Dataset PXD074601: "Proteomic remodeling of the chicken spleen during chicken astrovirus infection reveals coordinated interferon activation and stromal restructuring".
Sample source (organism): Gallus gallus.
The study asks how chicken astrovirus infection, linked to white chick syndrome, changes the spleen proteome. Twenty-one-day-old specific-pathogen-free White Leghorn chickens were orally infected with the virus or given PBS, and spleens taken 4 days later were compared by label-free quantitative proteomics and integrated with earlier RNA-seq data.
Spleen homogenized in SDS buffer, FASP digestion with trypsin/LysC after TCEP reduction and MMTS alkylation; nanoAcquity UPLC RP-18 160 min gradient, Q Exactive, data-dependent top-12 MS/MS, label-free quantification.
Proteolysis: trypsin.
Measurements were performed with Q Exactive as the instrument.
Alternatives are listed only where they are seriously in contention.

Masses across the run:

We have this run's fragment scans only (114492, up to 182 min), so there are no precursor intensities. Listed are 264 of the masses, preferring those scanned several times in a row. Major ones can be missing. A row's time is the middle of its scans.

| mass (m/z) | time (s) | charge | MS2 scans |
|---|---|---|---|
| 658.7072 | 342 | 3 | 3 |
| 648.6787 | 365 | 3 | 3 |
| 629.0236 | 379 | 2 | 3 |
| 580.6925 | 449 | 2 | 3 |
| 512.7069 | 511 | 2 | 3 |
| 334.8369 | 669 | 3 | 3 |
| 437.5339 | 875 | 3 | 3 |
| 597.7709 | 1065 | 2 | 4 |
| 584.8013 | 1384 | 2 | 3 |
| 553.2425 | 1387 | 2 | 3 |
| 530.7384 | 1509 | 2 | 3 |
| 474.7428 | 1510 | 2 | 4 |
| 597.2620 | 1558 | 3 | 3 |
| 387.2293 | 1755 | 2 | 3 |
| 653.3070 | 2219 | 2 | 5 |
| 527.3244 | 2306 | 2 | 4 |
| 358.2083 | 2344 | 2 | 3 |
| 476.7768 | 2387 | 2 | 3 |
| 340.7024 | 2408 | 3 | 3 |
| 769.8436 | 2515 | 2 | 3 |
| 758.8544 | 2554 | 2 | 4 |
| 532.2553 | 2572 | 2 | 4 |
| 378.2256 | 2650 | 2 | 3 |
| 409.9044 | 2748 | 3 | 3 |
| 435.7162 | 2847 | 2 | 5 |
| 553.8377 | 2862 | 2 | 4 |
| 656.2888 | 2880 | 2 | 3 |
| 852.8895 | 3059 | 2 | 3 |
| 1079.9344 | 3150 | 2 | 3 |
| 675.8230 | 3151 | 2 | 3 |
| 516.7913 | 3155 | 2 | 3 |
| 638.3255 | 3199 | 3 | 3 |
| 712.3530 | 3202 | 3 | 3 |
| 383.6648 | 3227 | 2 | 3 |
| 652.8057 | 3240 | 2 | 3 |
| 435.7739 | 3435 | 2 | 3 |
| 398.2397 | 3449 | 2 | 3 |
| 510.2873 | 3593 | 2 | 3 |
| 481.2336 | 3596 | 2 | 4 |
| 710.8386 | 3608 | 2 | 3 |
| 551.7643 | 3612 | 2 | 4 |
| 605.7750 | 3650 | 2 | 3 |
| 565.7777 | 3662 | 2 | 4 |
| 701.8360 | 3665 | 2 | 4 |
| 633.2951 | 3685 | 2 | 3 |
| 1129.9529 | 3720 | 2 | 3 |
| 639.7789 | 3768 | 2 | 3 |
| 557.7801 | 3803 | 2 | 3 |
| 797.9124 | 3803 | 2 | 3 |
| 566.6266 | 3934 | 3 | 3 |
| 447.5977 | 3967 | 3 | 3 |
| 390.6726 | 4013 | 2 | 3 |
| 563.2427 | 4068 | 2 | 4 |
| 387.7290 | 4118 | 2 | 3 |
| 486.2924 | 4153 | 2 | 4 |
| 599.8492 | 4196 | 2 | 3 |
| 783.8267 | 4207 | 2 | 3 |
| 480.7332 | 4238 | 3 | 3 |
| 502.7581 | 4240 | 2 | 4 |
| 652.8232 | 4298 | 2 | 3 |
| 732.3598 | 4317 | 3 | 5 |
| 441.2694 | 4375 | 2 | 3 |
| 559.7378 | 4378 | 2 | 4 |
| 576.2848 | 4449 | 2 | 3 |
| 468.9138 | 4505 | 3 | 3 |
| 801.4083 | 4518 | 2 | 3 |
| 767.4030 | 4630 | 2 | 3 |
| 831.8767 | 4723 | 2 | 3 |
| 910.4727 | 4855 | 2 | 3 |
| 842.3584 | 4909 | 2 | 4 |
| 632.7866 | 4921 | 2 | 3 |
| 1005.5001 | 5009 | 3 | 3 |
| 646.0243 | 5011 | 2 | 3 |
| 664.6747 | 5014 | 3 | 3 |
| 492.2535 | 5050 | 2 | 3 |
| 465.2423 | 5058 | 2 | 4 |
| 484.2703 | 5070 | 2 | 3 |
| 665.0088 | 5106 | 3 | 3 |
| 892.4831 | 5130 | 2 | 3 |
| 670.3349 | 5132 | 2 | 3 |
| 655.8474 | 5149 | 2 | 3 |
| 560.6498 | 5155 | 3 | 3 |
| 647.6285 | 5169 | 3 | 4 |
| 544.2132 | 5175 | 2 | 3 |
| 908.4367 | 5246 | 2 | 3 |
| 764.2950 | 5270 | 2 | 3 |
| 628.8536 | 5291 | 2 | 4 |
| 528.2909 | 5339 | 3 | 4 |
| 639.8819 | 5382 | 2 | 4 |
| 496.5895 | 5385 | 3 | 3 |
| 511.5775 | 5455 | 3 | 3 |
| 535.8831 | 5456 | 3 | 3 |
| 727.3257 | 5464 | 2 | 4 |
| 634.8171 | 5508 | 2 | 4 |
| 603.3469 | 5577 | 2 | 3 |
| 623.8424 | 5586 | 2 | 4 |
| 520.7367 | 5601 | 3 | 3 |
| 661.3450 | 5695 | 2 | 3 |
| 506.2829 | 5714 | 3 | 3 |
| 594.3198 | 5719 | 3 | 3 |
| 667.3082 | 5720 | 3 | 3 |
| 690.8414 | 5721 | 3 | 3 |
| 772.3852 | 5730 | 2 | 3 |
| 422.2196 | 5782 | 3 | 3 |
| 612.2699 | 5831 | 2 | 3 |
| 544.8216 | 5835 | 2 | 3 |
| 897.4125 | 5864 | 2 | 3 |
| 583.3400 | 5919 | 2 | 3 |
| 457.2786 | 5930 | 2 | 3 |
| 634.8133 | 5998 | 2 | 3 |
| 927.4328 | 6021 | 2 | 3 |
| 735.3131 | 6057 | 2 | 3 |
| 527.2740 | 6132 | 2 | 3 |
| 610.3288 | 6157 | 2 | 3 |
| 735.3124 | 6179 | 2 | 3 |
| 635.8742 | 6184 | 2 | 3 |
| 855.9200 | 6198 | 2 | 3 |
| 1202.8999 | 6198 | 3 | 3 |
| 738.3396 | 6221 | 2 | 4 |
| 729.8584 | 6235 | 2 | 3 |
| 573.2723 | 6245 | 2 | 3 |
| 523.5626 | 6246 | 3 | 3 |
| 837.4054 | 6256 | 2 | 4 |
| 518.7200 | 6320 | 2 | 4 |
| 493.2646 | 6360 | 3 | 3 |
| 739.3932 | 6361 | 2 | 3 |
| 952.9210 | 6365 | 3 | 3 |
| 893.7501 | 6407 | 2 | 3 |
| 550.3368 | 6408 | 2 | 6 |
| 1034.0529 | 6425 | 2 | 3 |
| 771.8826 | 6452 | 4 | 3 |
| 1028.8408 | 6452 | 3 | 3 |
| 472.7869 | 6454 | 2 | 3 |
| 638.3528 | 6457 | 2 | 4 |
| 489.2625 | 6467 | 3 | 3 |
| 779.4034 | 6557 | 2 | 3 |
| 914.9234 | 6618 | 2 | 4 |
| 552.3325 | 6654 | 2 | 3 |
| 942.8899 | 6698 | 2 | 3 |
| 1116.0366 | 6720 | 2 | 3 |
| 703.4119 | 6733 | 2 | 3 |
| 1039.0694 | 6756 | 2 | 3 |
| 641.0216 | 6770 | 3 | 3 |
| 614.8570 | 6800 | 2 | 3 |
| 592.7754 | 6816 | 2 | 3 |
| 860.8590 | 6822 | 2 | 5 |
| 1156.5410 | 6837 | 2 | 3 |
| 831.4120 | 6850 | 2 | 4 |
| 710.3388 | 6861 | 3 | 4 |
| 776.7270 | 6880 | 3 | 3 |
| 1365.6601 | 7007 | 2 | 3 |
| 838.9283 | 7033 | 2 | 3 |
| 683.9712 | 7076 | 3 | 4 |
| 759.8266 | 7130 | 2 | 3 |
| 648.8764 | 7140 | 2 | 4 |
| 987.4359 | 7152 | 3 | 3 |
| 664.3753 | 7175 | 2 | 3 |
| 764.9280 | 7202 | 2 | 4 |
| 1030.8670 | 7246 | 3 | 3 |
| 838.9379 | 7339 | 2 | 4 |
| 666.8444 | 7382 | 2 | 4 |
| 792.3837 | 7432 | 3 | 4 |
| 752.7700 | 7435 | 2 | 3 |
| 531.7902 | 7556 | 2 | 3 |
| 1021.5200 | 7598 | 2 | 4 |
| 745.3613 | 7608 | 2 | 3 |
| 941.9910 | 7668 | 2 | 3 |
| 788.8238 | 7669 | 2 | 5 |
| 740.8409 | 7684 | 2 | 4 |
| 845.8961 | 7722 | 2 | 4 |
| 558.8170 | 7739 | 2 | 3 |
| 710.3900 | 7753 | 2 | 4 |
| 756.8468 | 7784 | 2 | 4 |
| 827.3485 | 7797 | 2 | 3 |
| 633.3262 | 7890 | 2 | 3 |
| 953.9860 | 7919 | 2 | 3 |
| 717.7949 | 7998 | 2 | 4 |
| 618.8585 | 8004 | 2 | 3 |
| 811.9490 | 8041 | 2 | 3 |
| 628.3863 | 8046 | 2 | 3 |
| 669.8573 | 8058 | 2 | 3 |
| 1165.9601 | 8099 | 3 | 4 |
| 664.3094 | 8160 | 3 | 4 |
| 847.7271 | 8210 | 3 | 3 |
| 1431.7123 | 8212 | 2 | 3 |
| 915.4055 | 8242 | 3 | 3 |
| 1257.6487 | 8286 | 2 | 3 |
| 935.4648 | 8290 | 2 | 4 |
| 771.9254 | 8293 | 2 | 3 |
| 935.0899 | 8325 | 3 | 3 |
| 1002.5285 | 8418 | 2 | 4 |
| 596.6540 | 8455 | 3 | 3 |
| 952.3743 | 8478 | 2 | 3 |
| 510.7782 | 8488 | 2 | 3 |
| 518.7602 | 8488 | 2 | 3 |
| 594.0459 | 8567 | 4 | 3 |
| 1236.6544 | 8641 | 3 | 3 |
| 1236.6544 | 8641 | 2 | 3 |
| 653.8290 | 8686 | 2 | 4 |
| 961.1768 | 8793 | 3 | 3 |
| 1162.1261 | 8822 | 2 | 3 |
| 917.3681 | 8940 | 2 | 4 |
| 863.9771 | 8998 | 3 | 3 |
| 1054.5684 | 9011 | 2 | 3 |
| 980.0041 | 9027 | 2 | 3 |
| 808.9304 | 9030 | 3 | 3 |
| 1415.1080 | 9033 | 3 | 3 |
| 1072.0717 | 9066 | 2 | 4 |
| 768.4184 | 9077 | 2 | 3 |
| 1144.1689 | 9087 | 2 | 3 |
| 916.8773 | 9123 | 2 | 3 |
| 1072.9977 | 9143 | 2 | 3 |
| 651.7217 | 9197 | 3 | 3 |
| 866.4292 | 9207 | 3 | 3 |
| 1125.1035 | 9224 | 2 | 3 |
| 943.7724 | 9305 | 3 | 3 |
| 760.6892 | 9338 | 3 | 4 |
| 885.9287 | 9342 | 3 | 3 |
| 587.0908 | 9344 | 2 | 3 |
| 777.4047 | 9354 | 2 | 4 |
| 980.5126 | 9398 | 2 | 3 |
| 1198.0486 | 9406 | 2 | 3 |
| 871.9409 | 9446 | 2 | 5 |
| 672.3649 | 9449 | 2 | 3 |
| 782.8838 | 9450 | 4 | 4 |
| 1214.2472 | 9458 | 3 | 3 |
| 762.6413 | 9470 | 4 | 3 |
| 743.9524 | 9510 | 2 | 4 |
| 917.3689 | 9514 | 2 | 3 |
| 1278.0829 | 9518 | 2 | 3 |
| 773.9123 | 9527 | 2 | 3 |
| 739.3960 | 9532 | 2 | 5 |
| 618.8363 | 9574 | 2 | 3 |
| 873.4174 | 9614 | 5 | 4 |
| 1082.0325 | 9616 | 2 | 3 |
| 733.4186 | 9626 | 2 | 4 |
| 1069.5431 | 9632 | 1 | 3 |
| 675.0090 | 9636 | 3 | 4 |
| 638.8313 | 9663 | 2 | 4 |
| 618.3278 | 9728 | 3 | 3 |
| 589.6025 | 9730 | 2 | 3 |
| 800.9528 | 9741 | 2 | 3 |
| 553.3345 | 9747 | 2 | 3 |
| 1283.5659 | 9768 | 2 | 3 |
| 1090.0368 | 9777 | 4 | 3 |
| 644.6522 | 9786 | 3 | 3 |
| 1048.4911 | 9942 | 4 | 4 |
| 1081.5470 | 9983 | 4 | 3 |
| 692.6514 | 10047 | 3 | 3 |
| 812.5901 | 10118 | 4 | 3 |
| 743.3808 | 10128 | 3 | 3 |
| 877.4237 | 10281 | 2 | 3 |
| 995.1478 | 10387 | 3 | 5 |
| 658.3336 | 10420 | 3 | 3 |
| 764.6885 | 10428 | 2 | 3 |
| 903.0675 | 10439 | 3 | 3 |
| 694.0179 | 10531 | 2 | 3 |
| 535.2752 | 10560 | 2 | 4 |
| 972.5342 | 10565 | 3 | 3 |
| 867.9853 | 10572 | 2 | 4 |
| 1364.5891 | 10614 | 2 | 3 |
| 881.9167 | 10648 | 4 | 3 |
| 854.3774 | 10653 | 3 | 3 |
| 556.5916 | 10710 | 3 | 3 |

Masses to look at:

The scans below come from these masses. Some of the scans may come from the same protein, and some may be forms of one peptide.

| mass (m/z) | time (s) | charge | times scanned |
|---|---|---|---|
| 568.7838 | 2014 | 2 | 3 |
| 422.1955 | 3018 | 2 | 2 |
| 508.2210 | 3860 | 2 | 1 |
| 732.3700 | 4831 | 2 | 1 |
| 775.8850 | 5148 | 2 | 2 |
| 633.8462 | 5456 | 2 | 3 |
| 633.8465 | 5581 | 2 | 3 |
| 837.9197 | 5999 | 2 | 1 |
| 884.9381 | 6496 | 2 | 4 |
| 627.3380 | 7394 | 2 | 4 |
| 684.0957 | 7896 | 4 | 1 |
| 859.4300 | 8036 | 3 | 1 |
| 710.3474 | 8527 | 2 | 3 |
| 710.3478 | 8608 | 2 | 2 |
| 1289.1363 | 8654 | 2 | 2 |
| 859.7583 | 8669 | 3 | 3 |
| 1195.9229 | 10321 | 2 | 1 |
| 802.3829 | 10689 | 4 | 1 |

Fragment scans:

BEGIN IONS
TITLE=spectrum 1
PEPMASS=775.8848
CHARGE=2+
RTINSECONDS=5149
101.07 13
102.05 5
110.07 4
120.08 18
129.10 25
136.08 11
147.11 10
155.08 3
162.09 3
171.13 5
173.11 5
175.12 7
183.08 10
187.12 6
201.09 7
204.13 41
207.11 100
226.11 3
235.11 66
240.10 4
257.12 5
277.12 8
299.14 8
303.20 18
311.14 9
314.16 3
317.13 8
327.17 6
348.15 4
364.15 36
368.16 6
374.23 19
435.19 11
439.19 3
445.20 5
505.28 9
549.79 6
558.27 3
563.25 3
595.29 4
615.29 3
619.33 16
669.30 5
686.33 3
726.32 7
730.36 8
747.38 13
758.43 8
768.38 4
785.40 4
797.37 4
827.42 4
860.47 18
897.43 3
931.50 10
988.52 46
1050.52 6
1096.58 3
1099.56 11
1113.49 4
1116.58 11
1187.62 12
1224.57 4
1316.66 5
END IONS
Fragment assignments: 207.11 a2, 235.11 b2, 988.52 y10, 204.13 y2, 364.15 b3, 860.47 y8, 303.20 y3, 120.08 F immonium, 619.33 y6, 747.38 y7, 1187.62 y12, 1099.56 y11-NH3, 435.19 b4, 1116.58 y11, 931.50 y9, 505.28 y5, 730.36 y7-NH3, 277.12 int(FE), 257.12 int(AQG), 1316.66 y13, 348.15 int(FEA), 563.25 b5
Match: SFEAQGALQNMAVGK (confidence 99%)

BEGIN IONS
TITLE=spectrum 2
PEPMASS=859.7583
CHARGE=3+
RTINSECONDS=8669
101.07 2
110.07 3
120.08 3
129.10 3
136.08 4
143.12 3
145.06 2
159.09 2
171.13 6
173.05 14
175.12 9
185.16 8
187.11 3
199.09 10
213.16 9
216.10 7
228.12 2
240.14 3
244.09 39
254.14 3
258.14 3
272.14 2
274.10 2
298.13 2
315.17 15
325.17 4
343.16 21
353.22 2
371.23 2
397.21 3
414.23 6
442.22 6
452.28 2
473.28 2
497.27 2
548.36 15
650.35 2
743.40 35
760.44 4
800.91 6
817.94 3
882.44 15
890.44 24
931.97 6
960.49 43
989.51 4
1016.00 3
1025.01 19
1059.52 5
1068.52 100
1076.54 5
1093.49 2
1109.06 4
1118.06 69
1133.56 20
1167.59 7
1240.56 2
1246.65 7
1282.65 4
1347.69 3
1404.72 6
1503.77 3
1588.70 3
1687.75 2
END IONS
Fragment assignments: 1068.52 y18++, 1118.06 y19++, 960.49 y16++, 244.09 b3, 743.40 y12++, 343.16 b4, 1025.01 y17++, 315.17 a4, 548.36 y4, 882.44 y14++, 173.05 b2, 175.12 y1, 1167.59 y20++, 216.10 a3, 931.97 y15++, 800.91 y13++, 1059.52 y18-H2O++, 1109.06 y19-H2O++, 136.08 Y immonium, 760.44 y6, 1282.65 y10-NH3, 1016.00 y17-H2O++, 120.08 F immonium, 274.10 int(SEG), 145.06 a2, 650.35 y10++
Match: N[+0.9840]GAVVSEGVYDSVYYGRPDLLFR (confidence 98%)

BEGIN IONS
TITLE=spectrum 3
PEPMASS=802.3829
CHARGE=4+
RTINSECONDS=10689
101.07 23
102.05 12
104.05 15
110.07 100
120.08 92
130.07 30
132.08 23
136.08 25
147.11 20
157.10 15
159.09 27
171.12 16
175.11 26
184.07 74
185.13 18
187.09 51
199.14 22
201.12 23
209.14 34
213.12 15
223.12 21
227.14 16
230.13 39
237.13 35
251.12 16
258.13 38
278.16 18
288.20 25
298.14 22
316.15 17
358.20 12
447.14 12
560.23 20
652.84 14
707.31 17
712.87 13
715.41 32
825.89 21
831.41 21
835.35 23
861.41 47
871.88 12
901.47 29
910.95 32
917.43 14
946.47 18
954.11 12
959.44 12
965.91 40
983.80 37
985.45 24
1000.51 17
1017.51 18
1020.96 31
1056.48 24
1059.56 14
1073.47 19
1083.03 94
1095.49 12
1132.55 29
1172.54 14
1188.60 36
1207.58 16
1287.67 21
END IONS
Fragment assignments: 110.07 H immonium, 120.08 F immonium, 230.13 a2, 258.13 b2, 983.80 y25+++, 1188.60 y10, 159.09 W immonium, 101.07 Q immonium, 1287.67 y11, 946.47 y8, 917.43 y23+++, 1059.56 y9, 712.87 y12++
Match: AWAQFGFHFDADELFHVELDAAQTVWR (confidence 90%)

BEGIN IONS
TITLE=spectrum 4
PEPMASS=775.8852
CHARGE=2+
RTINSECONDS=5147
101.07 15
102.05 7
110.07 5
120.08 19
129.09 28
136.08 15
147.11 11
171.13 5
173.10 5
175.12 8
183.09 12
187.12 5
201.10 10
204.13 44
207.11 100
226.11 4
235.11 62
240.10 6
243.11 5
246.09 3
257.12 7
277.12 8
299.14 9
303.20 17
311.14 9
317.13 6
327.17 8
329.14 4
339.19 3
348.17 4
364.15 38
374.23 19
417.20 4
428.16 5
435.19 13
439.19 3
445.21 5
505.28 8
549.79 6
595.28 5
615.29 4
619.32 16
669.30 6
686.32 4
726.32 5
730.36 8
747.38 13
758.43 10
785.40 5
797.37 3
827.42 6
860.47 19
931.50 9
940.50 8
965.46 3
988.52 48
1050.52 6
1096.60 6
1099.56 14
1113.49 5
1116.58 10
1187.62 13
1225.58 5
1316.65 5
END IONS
The same precursor as scan 1 and at about the same time. Recurring here: that scan's y6, y7, y8, y9, y10, y11, y12 and y13.
Fragment assignments: 207.11 a2, 235.11 b2, 988.52 y10, 204.13 y2, 364.15 b3, 860.47 y8, 120.08 F immonium, 303.20 y3, 619.32 y6, 1099.56 y11-NH3, 1187.62 y12, 747.38 y7, 435.19 b4, 1116.58 y11, 931.50 y9, 505.28 y5, 277.12 int(FE), 730.36 y7-NH3, 257.12 int(AQG), 317.13 int(NMA), 1316.65 y13, 243.11 int(QN), 329.14 int(EAQ), 246.09 int(NM)
Match: SFEAQGALQNMAVGK (confidence 99%)

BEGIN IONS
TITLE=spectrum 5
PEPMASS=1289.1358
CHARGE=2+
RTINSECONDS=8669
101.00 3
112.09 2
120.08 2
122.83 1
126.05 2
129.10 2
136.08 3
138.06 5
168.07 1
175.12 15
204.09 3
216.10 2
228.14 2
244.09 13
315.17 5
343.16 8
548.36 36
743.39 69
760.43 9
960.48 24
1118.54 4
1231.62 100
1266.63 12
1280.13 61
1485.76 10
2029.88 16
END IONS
The same neutral mass as scan 2, at another charge and at about the same time. Recurring here: scan 2's b3, b4, y1, y4, y6, y12++ and y16++.
Fragment assignments: 1231.62 y22++, 743.39 y12++, 1280.13 precursor-H2O++, 548.36 y4, 960.48 y16++, 2029.88 b19, 175.12 y1, 244.09 b3, 1485.76 y12, 760.43 y6, 343.16 b4, 315.17 a4, 136.08 Y immonium, 216.10 a3, 228.14 int(GAV), 112.09 R-NH3 immonium, 120.08 F immonium
Match: N[+0.9840]GAVVSEGVYDSVYYGRPDLLFR (confidence 90%)

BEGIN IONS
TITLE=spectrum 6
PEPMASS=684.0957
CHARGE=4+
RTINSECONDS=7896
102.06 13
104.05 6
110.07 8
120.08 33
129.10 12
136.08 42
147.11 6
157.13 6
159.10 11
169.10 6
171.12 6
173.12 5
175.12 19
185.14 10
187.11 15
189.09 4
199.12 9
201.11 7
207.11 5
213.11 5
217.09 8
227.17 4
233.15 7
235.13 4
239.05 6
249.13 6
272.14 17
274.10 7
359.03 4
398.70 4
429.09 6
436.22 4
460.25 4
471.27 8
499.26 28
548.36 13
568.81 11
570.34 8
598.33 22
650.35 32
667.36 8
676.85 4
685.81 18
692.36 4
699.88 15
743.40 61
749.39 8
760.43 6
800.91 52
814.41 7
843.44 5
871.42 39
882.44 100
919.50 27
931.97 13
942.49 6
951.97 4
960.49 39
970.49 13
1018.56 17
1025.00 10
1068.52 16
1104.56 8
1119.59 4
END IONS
Relative to scan 5, the neutral mass is about 156.10 Da heavier. The peaks in common include scan 5's y1, y4, y6, y12++ and y16++. Moved by the same mass: that scan's b4 to 499.26 (b5 here).
Fragment assignments: 882.44 y14++, 743.40 y12++, 800.91 y13++, 136.08 Y immonium, 871.42 b9, 960.49 y16++, 120.08 F immonium, 650.35 y10++, 499.26 b5, 598.33 b6, 175.12 y1, 1068.52 y18++, 699.88 y11++, 102.06 E immonium, 548.36 y4, 970.49 b10, 931.97 y15++, 568.81 y9++, 471.27 a5, 570.34 a6, 667.36 b7-H2O, 814.41 b8, 274.10 int(SEG), 760.43 y6, 1119.59 y9-NH3, 436.22 b9++, 951.97 y16-NH3++, 398.70 b8-H2O++
Match: RN[+0.9840]GAVVSEGVYDSVYYGRPDLLFR (confidence 98%)

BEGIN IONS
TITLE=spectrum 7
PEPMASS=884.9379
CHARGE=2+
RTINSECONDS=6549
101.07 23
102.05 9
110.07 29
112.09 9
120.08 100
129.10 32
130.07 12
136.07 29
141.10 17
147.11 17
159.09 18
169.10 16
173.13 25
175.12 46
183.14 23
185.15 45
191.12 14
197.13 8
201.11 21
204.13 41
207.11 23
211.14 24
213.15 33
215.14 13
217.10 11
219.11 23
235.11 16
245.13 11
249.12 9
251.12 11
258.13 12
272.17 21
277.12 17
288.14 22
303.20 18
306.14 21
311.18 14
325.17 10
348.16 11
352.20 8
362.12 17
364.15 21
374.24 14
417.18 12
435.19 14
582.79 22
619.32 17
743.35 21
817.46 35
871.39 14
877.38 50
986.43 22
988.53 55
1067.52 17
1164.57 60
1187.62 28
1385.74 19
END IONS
Compared with scan 4, this peptide measures about 218.11 Da heavier. Shared peaks include scan 4's y2, y3, y6, y10 and y12.
Fragment assignments: 120.08 F immonium, 988.53 y10, 204.13 y2, 1187.62 y12, 219.11 b2, 101.07 Q immonium, 288.14 b3-H2O, 306.14 b3, 364.15 int(SFE), 303.20 y3, 619.32 y6, 147.11 y1, 191.12 a2, 374.24 y4, 348.16 int(FEA)
Match: FASFEAQGALQNMAVGK (confidence 98%)

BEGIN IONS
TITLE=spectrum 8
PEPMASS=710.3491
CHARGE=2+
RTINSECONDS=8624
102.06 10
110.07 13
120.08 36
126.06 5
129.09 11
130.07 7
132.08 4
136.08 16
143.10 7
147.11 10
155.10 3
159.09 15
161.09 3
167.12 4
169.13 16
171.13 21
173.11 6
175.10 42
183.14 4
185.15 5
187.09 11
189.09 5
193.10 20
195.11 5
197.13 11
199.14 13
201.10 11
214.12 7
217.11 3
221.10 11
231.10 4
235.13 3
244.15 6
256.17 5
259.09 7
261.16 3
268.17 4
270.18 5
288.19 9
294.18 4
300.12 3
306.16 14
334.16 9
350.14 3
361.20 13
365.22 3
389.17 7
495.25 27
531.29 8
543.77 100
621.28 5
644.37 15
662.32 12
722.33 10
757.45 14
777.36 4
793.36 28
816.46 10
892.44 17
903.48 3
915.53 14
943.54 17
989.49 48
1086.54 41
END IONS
Fragment assignments: 543.77 y9++, 989.49 y8, 1086.54 y9, 120.08 F immonium, 793.36 y6, 495.25 y8++, 892.44 y7, 159.09 W immonium, 306.16 a2, 361.20 y2, 197.13 int(PV), 102.06 E immonium, 722.33 y5, 334.16 b2, 621.28 y4, 195.11 int(PP), 167.12 int(PP-CO), 268.17 int(PVA), 294.18 int(PPV), 365.22 int(PPVA)
Match: FWPPVATMEWR (confidence 99%)

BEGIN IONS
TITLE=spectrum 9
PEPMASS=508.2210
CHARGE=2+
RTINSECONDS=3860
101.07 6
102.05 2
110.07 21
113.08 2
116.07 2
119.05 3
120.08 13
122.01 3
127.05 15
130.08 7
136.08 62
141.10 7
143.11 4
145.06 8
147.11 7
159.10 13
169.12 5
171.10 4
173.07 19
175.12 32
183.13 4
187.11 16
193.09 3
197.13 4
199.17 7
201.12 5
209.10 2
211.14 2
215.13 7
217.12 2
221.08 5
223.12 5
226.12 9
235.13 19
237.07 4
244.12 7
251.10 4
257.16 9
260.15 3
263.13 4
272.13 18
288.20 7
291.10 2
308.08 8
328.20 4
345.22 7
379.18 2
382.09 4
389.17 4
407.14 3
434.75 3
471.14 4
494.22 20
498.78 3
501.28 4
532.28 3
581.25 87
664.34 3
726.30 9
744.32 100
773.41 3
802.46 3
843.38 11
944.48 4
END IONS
Fragment assignments: 744.32 y6, 581.25 y5, 136.08 Y immonium, 175.12 y1, 494.22 y4, 843.38 y7, 726.30 y6-H2O, 257.16 y2-NH3, 345.22 y3, 328.20 y3-NH3, 251.10 int(YS), 407.14 int(SC[+45.9877]AV)
Match: GDVYSC[+45.9877]AVR (confidence 99%)

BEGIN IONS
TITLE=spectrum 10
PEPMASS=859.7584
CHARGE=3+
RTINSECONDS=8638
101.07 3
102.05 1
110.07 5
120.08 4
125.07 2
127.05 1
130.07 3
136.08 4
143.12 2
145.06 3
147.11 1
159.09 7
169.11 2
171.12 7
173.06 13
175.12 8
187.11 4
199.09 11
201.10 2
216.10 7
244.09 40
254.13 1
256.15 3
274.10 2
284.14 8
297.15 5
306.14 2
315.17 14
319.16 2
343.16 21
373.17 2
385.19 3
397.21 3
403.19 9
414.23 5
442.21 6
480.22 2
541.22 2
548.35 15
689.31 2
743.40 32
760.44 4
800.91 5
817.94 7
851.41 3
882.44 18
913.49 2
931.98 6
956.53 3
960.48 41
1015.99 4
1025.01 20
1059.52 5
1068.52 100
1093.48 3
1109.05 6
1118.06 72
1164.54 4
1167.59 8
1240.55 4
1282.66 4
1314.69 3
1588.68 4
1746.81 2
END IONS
Same precursor as scan 2. The peaks in common include scan 2's y13++, y14++, y15++, y16++, y17++, y18++, y19++ and y20++.
Fragment assignments: 1068.52 y18++, 1118.06 y19++, 960.48 y16++, 244.09 b3, 743.40 y12++, 343.16 b4, 1025.01 y17++, 882.44 y14++, 548.35 y4, 315.17 a4, 173.06 b2, 1167.59 y20++, 175.12 y1, 216.10 a3, 931.98 y15++, 1109.05 y19-H2O++, 800.91 y13++, 1059.52 y18-H2O++, 1282.66 y10-NH3, 760.44 y6, 136.08 Y immonium, 120.08 F immonium, 1015.99 y17-H2O++, 145.06 a2, 956.53 y8-NH3, 274.10 int(SEG), 373.17 int(VSEG)
Match: N[+0.9840]GAVVSEGVYDSVYYGRPDLLFR (confidence 98%)

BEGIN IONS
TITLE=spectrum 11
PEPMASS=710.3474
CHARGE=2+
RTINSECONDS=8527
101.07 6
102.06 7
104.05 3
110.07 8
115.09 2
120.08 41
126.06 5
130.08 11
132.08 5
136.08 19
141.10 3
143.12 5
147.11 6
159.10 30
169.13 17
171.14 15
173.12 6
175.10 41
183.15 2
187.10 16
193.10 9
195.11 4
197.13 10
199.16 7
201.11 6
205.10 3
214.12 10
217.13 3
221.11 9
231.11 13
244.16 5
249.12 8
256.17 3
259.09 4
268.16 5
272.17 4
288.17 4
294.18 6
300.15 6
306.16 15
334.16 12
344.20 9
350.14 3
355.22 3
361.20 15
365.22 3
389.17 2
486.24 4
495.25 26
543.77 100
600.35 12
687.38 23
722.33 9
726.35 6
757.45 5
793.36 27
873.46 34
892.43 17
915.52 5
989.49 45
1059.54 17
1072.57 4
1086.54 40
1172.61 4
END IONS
The same precursor as scan 8, but 2 min earlier. The peaks in common include scan 8's y2, y5, y6, y7, y8, y8++, y9 and y9++.
Fragment assignments: 543.77 y9++, 989.49 y8, 120.08 F immonium, 1086.54 y9, 793.36 y6, 495.25 y8++, 892.43 y7, 361.20 y2, 306.16 a2, 334.16 b2, 197.13 int(PV), 722.33 y5, 102.06 E immonium, 486.24 y8-H2O++, 195.11 int(PP), 104.05 M immonium, 365.22 int(PPVA)
Match: FWPPVATMEWR (confidence 99%)
Probable second peptide in the scan: FTLWWSPTINR [z=2] - 249.12 b2, 600.35 y5, 687.38 y6, 873.46 y7, 1059.54 y8

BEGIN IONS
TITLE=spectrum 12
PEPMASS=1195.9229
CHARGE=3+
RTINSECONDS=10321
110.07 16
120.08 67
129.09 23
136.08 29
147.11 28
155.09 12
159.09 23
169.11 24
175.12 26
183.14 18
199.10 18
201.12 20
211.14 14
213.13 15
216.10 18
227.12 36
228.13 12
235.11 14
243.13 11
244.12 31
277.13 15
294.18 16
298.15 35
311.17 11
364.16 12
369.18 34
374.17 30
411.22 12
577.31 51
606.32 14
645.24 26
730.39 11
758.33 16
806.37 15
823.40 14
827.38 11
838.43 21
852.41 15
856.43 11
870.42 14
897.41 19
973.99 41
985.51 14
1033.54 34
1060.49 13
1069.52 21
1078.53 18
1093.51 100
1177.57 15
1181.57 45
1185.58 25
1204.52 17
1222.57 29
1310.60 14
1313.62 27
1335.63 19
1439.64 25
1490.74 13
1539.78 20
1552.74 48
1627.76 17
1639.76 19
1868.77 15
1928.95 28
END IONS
Fragment assignments: 120.08 F immonium, 1552.74 y13, 1181.57 y10, 244.12 y2-H2O, 136.08 Y immonium, 645.24 y5, 1439.64 y12, 1639.76 y14, 216.10 b2, 758.33 y6, 806.37 b7, 1310.60 y11, 411.22 int(PELA), 311.17 int(PNV)
Match: SQQDFVTPELALFPAEAVSLEEPNVLIC[+45.9877]YADK with an M+3 precursor (confidence 90%)

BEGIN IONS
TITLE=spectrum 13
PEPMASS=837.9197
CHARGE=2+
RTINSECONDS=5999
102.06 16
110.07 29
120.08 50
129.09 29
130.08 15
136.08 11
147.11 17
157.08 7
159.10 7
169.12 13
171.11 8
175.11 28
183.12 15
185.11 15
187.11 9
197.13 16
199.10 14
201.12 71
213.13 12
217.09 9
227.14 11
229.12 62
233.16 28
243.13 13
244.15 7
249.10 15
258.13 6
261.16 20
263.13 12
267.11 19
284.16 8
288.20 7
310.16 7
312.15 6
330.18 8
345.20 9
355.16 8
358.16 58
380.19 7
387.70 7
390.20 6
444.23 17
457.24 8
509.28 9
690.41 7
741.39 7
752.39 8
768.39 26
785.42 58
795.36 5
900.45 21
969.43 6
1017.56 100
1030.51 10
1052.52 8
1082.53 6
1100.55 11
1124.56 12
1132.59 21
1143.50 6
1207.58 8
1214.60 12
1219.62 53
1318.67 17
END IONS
Fragment assignments: 785.42 y7, 120.08 F immonium, 233.16 a2, 768.39 y7-NH3, 900.45 y8, 261.16 b2, 102.06 E immonium, 1214.60 y11, 1100.55 y10, 390.20 b3
Match: FLEANSIDPSELSPR (confidence 90%)

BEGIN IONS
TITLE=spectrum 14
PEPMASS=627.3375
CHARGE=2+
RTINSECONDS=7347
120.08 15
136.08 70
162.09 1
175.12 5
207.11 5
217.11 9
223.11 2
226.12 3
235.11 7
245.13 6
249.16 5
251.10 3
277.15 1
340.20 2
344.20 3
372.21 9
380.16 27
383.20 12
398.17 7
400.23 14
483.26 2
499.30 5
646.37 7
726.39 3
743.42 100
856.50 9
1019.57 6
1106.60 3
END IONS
Fragment assignments: 743.42 y6, 136.08 Y immonium, 380.16 b3-H2O, 120.08 F immonium, 400.23 y3, 383.20 y3-NH3, 372.21 y6++, 856.50 y7, 235.11 b2, 398.17 b3, 646.37 y5, 245.13 int(PF), 1019.57 y8, 499.30 y4, 207.11 a2, 175.12 y1, 251.10 int(SY), 1106.60 y9, 726.39 y6-NH3, 226.12 int(PQ), 344.20 int(PFV), 223.11 int(SY-CO)
Match: FSYLPFVPQR (confidence 99%)

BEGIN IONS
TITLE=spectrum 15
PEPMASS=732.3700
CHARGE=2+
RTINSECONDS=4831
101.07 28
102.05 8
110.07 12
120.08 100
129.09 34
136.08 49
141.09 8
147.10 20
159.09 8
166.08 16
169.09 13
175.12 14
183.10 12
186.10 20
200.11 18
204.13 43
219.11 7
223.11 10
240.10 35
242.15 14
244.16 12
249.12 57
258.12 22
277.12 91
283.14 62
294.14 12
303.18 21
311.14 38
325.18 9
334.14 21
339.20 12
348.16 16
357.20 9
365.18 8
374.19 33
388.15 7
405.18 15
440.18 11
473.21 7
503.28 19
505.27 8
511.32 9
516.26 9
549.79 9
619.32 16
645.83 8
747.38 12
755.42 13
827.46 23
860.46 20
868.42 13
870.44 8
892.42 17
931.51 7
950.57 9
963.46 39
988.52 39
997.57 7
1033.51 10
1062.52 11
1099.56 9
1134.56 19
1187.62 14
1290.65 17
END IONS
Relative to scan 1, this peptide measures about 87.03 Da lighter. The peaks in common include that scan's y2, y6, y7, y8, y9, y10 and y12. Moved by the same mass: that scan's b3 to 277.12 (b2 here), b4 to 348.16 (b3 here).
Fragment assignments: 120.08 F immonium, 277.12 b2, 249.12 a2, 204.13 y2, 988.52 y10, 860.46 y8, 619.32 y6, 348.16 b3, 1187.62 y12, 242.15 int(GAL), 747.38 y7, 1099.56 y11-NH3, 102.05 E immonium, 931.51 y9
Match: FEAQGALQNMAVGK (confidence 99%)

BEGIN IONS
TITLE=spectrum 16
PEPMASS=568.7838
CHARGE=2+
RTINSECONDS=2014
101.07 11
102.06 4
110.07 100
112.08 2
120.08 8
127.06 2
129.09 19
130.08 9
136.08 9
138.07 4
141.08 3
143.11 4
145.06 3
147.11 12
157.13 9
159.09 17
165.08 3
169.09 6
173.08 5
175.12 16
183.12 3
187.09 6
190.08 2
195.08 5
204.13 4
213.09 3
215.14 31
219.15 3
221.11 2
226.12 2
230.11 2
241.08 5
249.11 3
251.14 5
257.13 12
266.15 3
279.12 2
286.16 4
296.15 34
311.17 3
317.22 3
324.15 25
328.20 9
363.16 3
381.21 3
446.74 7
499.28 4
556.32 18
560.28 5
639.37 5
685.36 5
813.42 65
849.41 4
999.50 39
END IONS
Fragment assignments: 110.07 H immonium, 813.42 y8, 999.50 y9, 296.15 a2, 324.15 b2, 556.32 y5, 159.09 W immonium, 175.12 y1, 101.07 Q immonium, 685.36 y6, 102.06 E immonium, 363.16 b3-H2O
Match: HWGAEGPVQR (confidence 99%)

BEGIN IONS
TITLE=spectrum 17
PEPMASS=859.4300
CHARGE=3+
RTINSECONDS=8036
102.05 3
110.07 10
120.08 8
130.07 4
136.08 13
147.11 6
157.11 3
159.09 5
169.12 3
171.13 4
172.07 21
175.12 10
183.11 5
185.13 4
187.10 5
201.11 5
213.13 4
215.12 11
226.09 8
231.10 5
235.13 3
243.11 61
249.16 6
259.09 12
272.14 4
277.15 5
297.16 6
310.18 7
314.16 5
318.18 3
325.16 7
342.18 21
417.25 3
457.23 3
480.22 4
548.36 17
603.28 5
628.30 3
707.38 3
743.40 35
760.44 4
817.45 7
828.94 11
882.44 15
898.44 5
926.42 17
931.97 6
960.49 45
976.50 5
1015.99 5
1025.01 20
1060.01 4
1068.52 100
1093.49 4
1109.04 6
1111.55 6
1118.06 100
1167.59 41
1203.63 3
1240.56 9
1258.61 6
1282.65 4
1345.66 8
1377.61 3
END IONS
Against scan 2, this peptide measures about 0.98 Da lighter. The peaks in common include that scan's y12++, y14++, y15++, y16++, y17++, y18++, y19++ and y20++. Shifted by that mass: that scan's b2 to 172.07, b3 to 243.11, b4 to 342.18.
Fragment assignments: 1068.52 y18++, 1118.06 y19++, 243.11 b3, 960.49 y16++, 1167.59 y20++, 743.40 y12++, 342.18 b4, 172.07 b2, 1025.01 y17++, 548.36 y4, 882.44 y14++, 136.08 Y immonium, 215.12 a3, 175.12 y1, 120.08 F immonium, 931.97 y15++, 760.44 y6, 1282.65 y10-NH3, 1060.01 y18-NH3++
Match: NGAVVSEGVYDSVYYGRPDLLFR (confidence 99%)

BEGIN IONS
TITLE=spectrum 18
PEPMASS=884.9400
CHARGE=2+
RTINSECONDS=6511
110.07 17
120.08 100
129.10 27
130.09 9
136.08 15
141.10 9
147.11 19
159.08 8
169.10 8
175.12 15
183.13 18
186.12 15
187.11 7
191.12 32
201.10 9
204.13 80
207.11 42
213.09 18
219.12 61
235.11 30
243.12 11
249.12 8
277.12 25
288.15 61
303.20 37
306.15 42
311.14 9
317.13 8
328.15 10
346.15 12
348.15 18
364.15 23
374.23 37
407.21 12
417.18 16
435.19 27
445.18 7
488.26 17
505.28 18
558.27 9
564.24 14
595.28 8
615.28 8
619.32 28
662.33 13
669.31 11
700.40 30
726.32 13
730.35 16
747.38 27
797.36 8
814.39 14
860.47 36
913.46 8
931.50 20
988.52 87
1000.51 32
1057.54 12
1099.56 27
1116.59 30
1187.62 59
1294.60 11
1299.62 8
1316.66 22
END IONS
Same precursor as scan 7. Shared peaks include scan 7's b2, b3, y1, y2, y6, y10 and y12.
Fragment assignments: 120.08 F immonium, 988.52 y10, 204.13 y2, 219.12 b2, 1187.62 y12, 306.15 b3, 207.11 int(SF-CO), 860.47 y8, 191.12 a2, 235.11 int(SF), 1116.59 y11, 619.32 y6, 1099.56 y11-NH3, 435.19 int(ASFE), 747.38 y7, 277.12 int(FE), 364.15 int(SFE), 1316.66 y13, 931.50 y9, 147.11 y1, 505.28 y5, 348.15 int(FEA), 730.35 y7-NH3, 564.24 b5-H2O, 130.09 y1-NH3, 201.10 b2-H2O, 249.12 int(FE-CO), 1299.62 y13-NH3, 317.13 int(NMA), 187.11 y2-NH3
Match: FASFEAQGALQNMAVGK (confidence 99%)

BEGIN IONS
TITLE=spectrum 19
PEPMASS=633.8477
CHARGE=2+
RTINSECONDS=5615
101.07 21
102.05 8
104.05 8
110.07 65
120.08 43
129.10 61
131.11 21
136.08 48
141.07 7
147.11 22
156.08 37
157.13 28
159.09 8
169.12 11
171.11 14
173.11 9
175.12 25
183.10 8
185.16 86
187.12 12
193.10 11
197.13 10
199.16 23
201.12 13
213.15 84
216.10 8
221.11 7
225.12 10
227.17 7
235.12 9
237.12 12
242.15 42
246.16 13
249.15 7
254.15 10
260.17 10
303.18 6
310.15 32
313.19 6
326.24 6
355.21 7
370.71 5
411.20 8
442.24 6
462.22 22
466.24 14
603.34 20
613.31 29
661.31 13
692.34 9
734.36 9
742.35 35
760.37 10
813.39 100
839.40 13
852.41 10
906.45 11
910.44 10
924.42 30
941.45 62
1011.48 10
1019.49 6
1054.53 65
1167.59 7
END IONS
Fragment assignments: 813.39 y6, 1054.53 y8, 941.45 y7, 136.08 Y immonium, 120.08 F immonium, 742.35 y5, 924.42 y7-NH3, 613.31 y4, 175.12 y1, 462.22 y7-H2O++, 101.07 Q immonium, 466.24 y3, 326.24 b3, 303.18 y2, 313.19 int(LQA)
Match: VLLQAEFYQR (confidence 99%)

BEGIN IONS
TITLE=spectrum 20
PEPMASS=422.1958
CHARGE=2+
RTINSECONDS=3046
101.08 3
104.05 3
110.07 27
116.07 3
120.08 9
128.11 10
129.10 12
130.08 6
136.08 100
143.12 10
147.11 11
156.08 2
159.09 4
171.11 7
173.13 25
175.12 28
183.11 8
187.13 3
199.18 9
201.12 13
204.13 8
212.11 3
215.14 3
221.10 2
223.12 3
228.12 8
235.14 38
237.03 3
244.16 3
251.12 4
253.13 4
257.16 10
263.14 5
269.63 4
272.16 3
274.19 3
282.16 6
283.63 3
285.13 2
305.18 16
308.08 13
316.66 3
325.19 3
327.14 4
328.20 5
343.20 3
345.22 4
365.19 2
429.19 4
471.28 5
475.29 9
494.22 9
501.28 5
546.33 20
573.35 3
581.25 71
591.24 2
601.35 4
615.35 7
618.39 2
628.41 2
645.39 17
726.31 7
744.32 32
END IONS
Relative to scan 9, this peptide measures about 172.05 Da lighter. Recurring here: scan 9's y1, y3, y4, y5 and y6.
Fragment assignments: 136.08 Y immonium, 581.25 y5, 235.14 a2, 744.32 y6, 175.12 y1, 308.08 int(SC[+45.9877]A), 494.22 y4, 171.11 int(AV), 726.31 y6-H2O, 328.20 y3-NH3, 263.14 b2, 345.22 y3, 274.19 y2
Match: VYSC[+45.9877]AVR (confidence 99%)

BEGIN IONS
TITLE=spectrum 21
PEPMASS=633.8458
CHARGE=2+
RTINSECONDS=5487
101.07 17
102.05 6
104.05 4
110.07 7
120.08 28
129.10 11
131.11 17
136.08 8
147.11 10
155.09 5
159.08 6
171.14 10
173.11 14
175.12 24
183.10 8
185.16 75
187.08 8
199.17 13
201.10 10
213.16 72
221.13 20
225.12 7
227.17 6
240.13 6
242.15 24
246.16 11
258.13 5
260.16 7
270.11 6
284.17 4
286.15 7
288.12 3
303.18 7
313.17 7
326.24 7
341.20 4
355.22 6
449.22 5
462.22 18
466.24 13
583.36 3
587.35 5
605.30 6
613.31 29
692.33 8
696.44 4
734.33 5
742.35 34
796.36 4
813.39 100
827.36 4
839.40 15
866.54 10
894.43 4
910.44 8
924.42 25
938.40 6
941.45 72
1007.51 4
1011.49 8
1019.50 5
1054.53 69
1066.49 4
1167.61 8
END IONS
The same precursor as scan 19, but 2 min earlier. The peaks in common include scan 19's y1, y2, y3, y4, y5, y6, y7 and y8.
Fragment assignments: 813.39 y6, 185.16 a2, 213.16 b2, 941.45 y7, 1054.53 y8, 742.35 y5, 613.31 y4, 120.08 F immonium, 924.42 y7-NH3, 175.12 y1, 242.15 int(LQ), 462.22 y7-H2O++, 101.07 Q immonium, 466.24 y3, 136.08 Y immonium, 1167.61 y9, 286.15 y2-NH3, 303.18 y2, 326.24 b3, 102.05 E immonium, 449.22 y3-NH3, 796.36 y6-NH3
Match: VLLQAEFYQR (confidence 99%)

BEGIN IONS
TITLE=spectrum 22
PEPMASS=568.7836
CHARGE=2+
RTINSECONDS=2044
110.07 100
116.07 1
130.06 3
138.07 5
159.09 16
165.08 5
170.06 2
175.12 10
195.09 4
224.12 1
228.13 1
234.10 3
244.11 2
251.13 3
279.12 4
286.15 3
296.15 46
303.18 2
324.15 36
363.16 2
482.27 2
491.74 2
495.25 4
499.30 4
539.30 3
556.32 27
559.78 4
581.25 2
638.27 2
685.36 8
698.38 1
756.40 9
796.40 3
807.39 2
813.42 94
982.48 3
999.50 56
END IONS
Same precursor as scan 16. Shared peaks include scan 16's b2, y1, y5, y6, y8 and y9.
Fragment assignments: 110.07 H immonium, 813.42 y8, 999.50 y9, 296.15 a2, 324.15 b2, 556.32 y5, 159.09 W immonium, 175.12 y1, 756.40 y7, 685.36 y6, 559.78 precursor-H2O++, 499.30 y4, 286.15 y2-NH3, 539.30 y5-NH3, 796.40 y8-NH3, 982.48 y9-NH3, 363.16 b3-H2O, 491.74 y9-NH3++, 244.11 int(WG), 482.27 y4-NH3, 303.18 y2, 638.27 b6, 581.25 b5, 228.13 int(VQ)
Match: HWGAEGPVQR (confidence 99%)

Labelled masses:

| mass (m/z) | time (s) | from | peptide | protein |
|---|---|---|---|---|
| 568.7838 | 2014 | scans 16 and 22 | HWGAEGPVQR | MHC class II antigen alpha (B6RCM7) |
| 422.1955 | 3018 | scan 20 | VYSC[+45.9877]AVR | MHC class II antigen alpha (B6RCM7) |
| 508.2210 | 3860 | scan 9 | GDVYSC[+45.9877]AVR | MHC class II antigen alpha (B6RCM7) |
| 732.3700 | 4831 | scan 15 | FEAQGALQNMAVGK | MHC class II antigen alpha (B6RCM7) |
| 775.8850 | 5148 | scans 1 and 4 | SFEAQGALQNMAVGK | MHC class II antigen alpha (B6RCM7) |
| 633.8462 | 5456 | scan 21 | VLLQAEFYQR | MHC class II antigen alpha (B6RCM7) |
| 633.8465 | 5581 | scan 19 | VLLQAEFYQR | MHC class II antigen alpha (B6RCM7) |
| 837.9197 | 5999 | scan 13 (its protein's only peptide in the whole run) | FLEANSIDPSELSPR | APBA3 (rests on one peptide) |
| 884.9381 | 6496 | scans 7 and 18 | FASFEAQGALQNMAVGK | MHC class II antigen alpha (B6RCM7) |
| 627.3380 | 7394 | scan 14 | FSYLPFVPQR | MHC class II antigen alpha (B6RCM7) |
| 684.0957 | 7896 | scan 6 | RN[+0.9840]GAVVSEGVYDSVYYGRPDLLFR | MHC class II antigen alpha (B6RCM7) |
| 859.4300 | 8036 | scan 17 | NGAVVSEGVYDSVYYGRPDLLFR | MHC class II antigen alpha (B6RCM7) |
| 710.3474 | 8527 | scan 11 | FWPPVATMEWR | MHC class II antigen alpha (B6RCM7) |
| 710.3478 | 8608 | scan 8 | FWPPVATMEWR | MHC class II antigen alpha (B6RCM7) |
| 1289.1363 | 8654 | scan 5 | N[+0.9840]GAVVSEGVYDSVYYGRPDLLFR | MHC class II antigen alpha (B6RCM7) |
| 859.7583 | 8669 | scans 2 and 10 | N[+0.9840]GAVVSEGVYDSVYYGRPDLLFR | MHC class II antigen alpha (B6RCM7) |
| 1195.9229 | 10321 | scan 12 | SQQDFVTPELALFPAEAVSLEEPNVLIC[+45.9877]YADK with an M+3 precursor | MHC class II antigen alpha (B6RCM7) |
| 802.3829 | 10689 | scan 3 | AWAQFGFHFDADELFHVELDAAQTVWR | MHC class II antigen alpha (B6RCM7) |

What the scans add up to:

- Scans 1, 2, 3, 4, 5, 6, 7, 8, 9, 10, 11, 12, 14, 15, 16, 17, 18, 19, 20, 21 and 22: 13 peptides of MHC class II antigen alpha (B6RCM7). These scans cover residues 28-37, 44-70, 77-93, 106-172 and 174-202 of its 255 residues.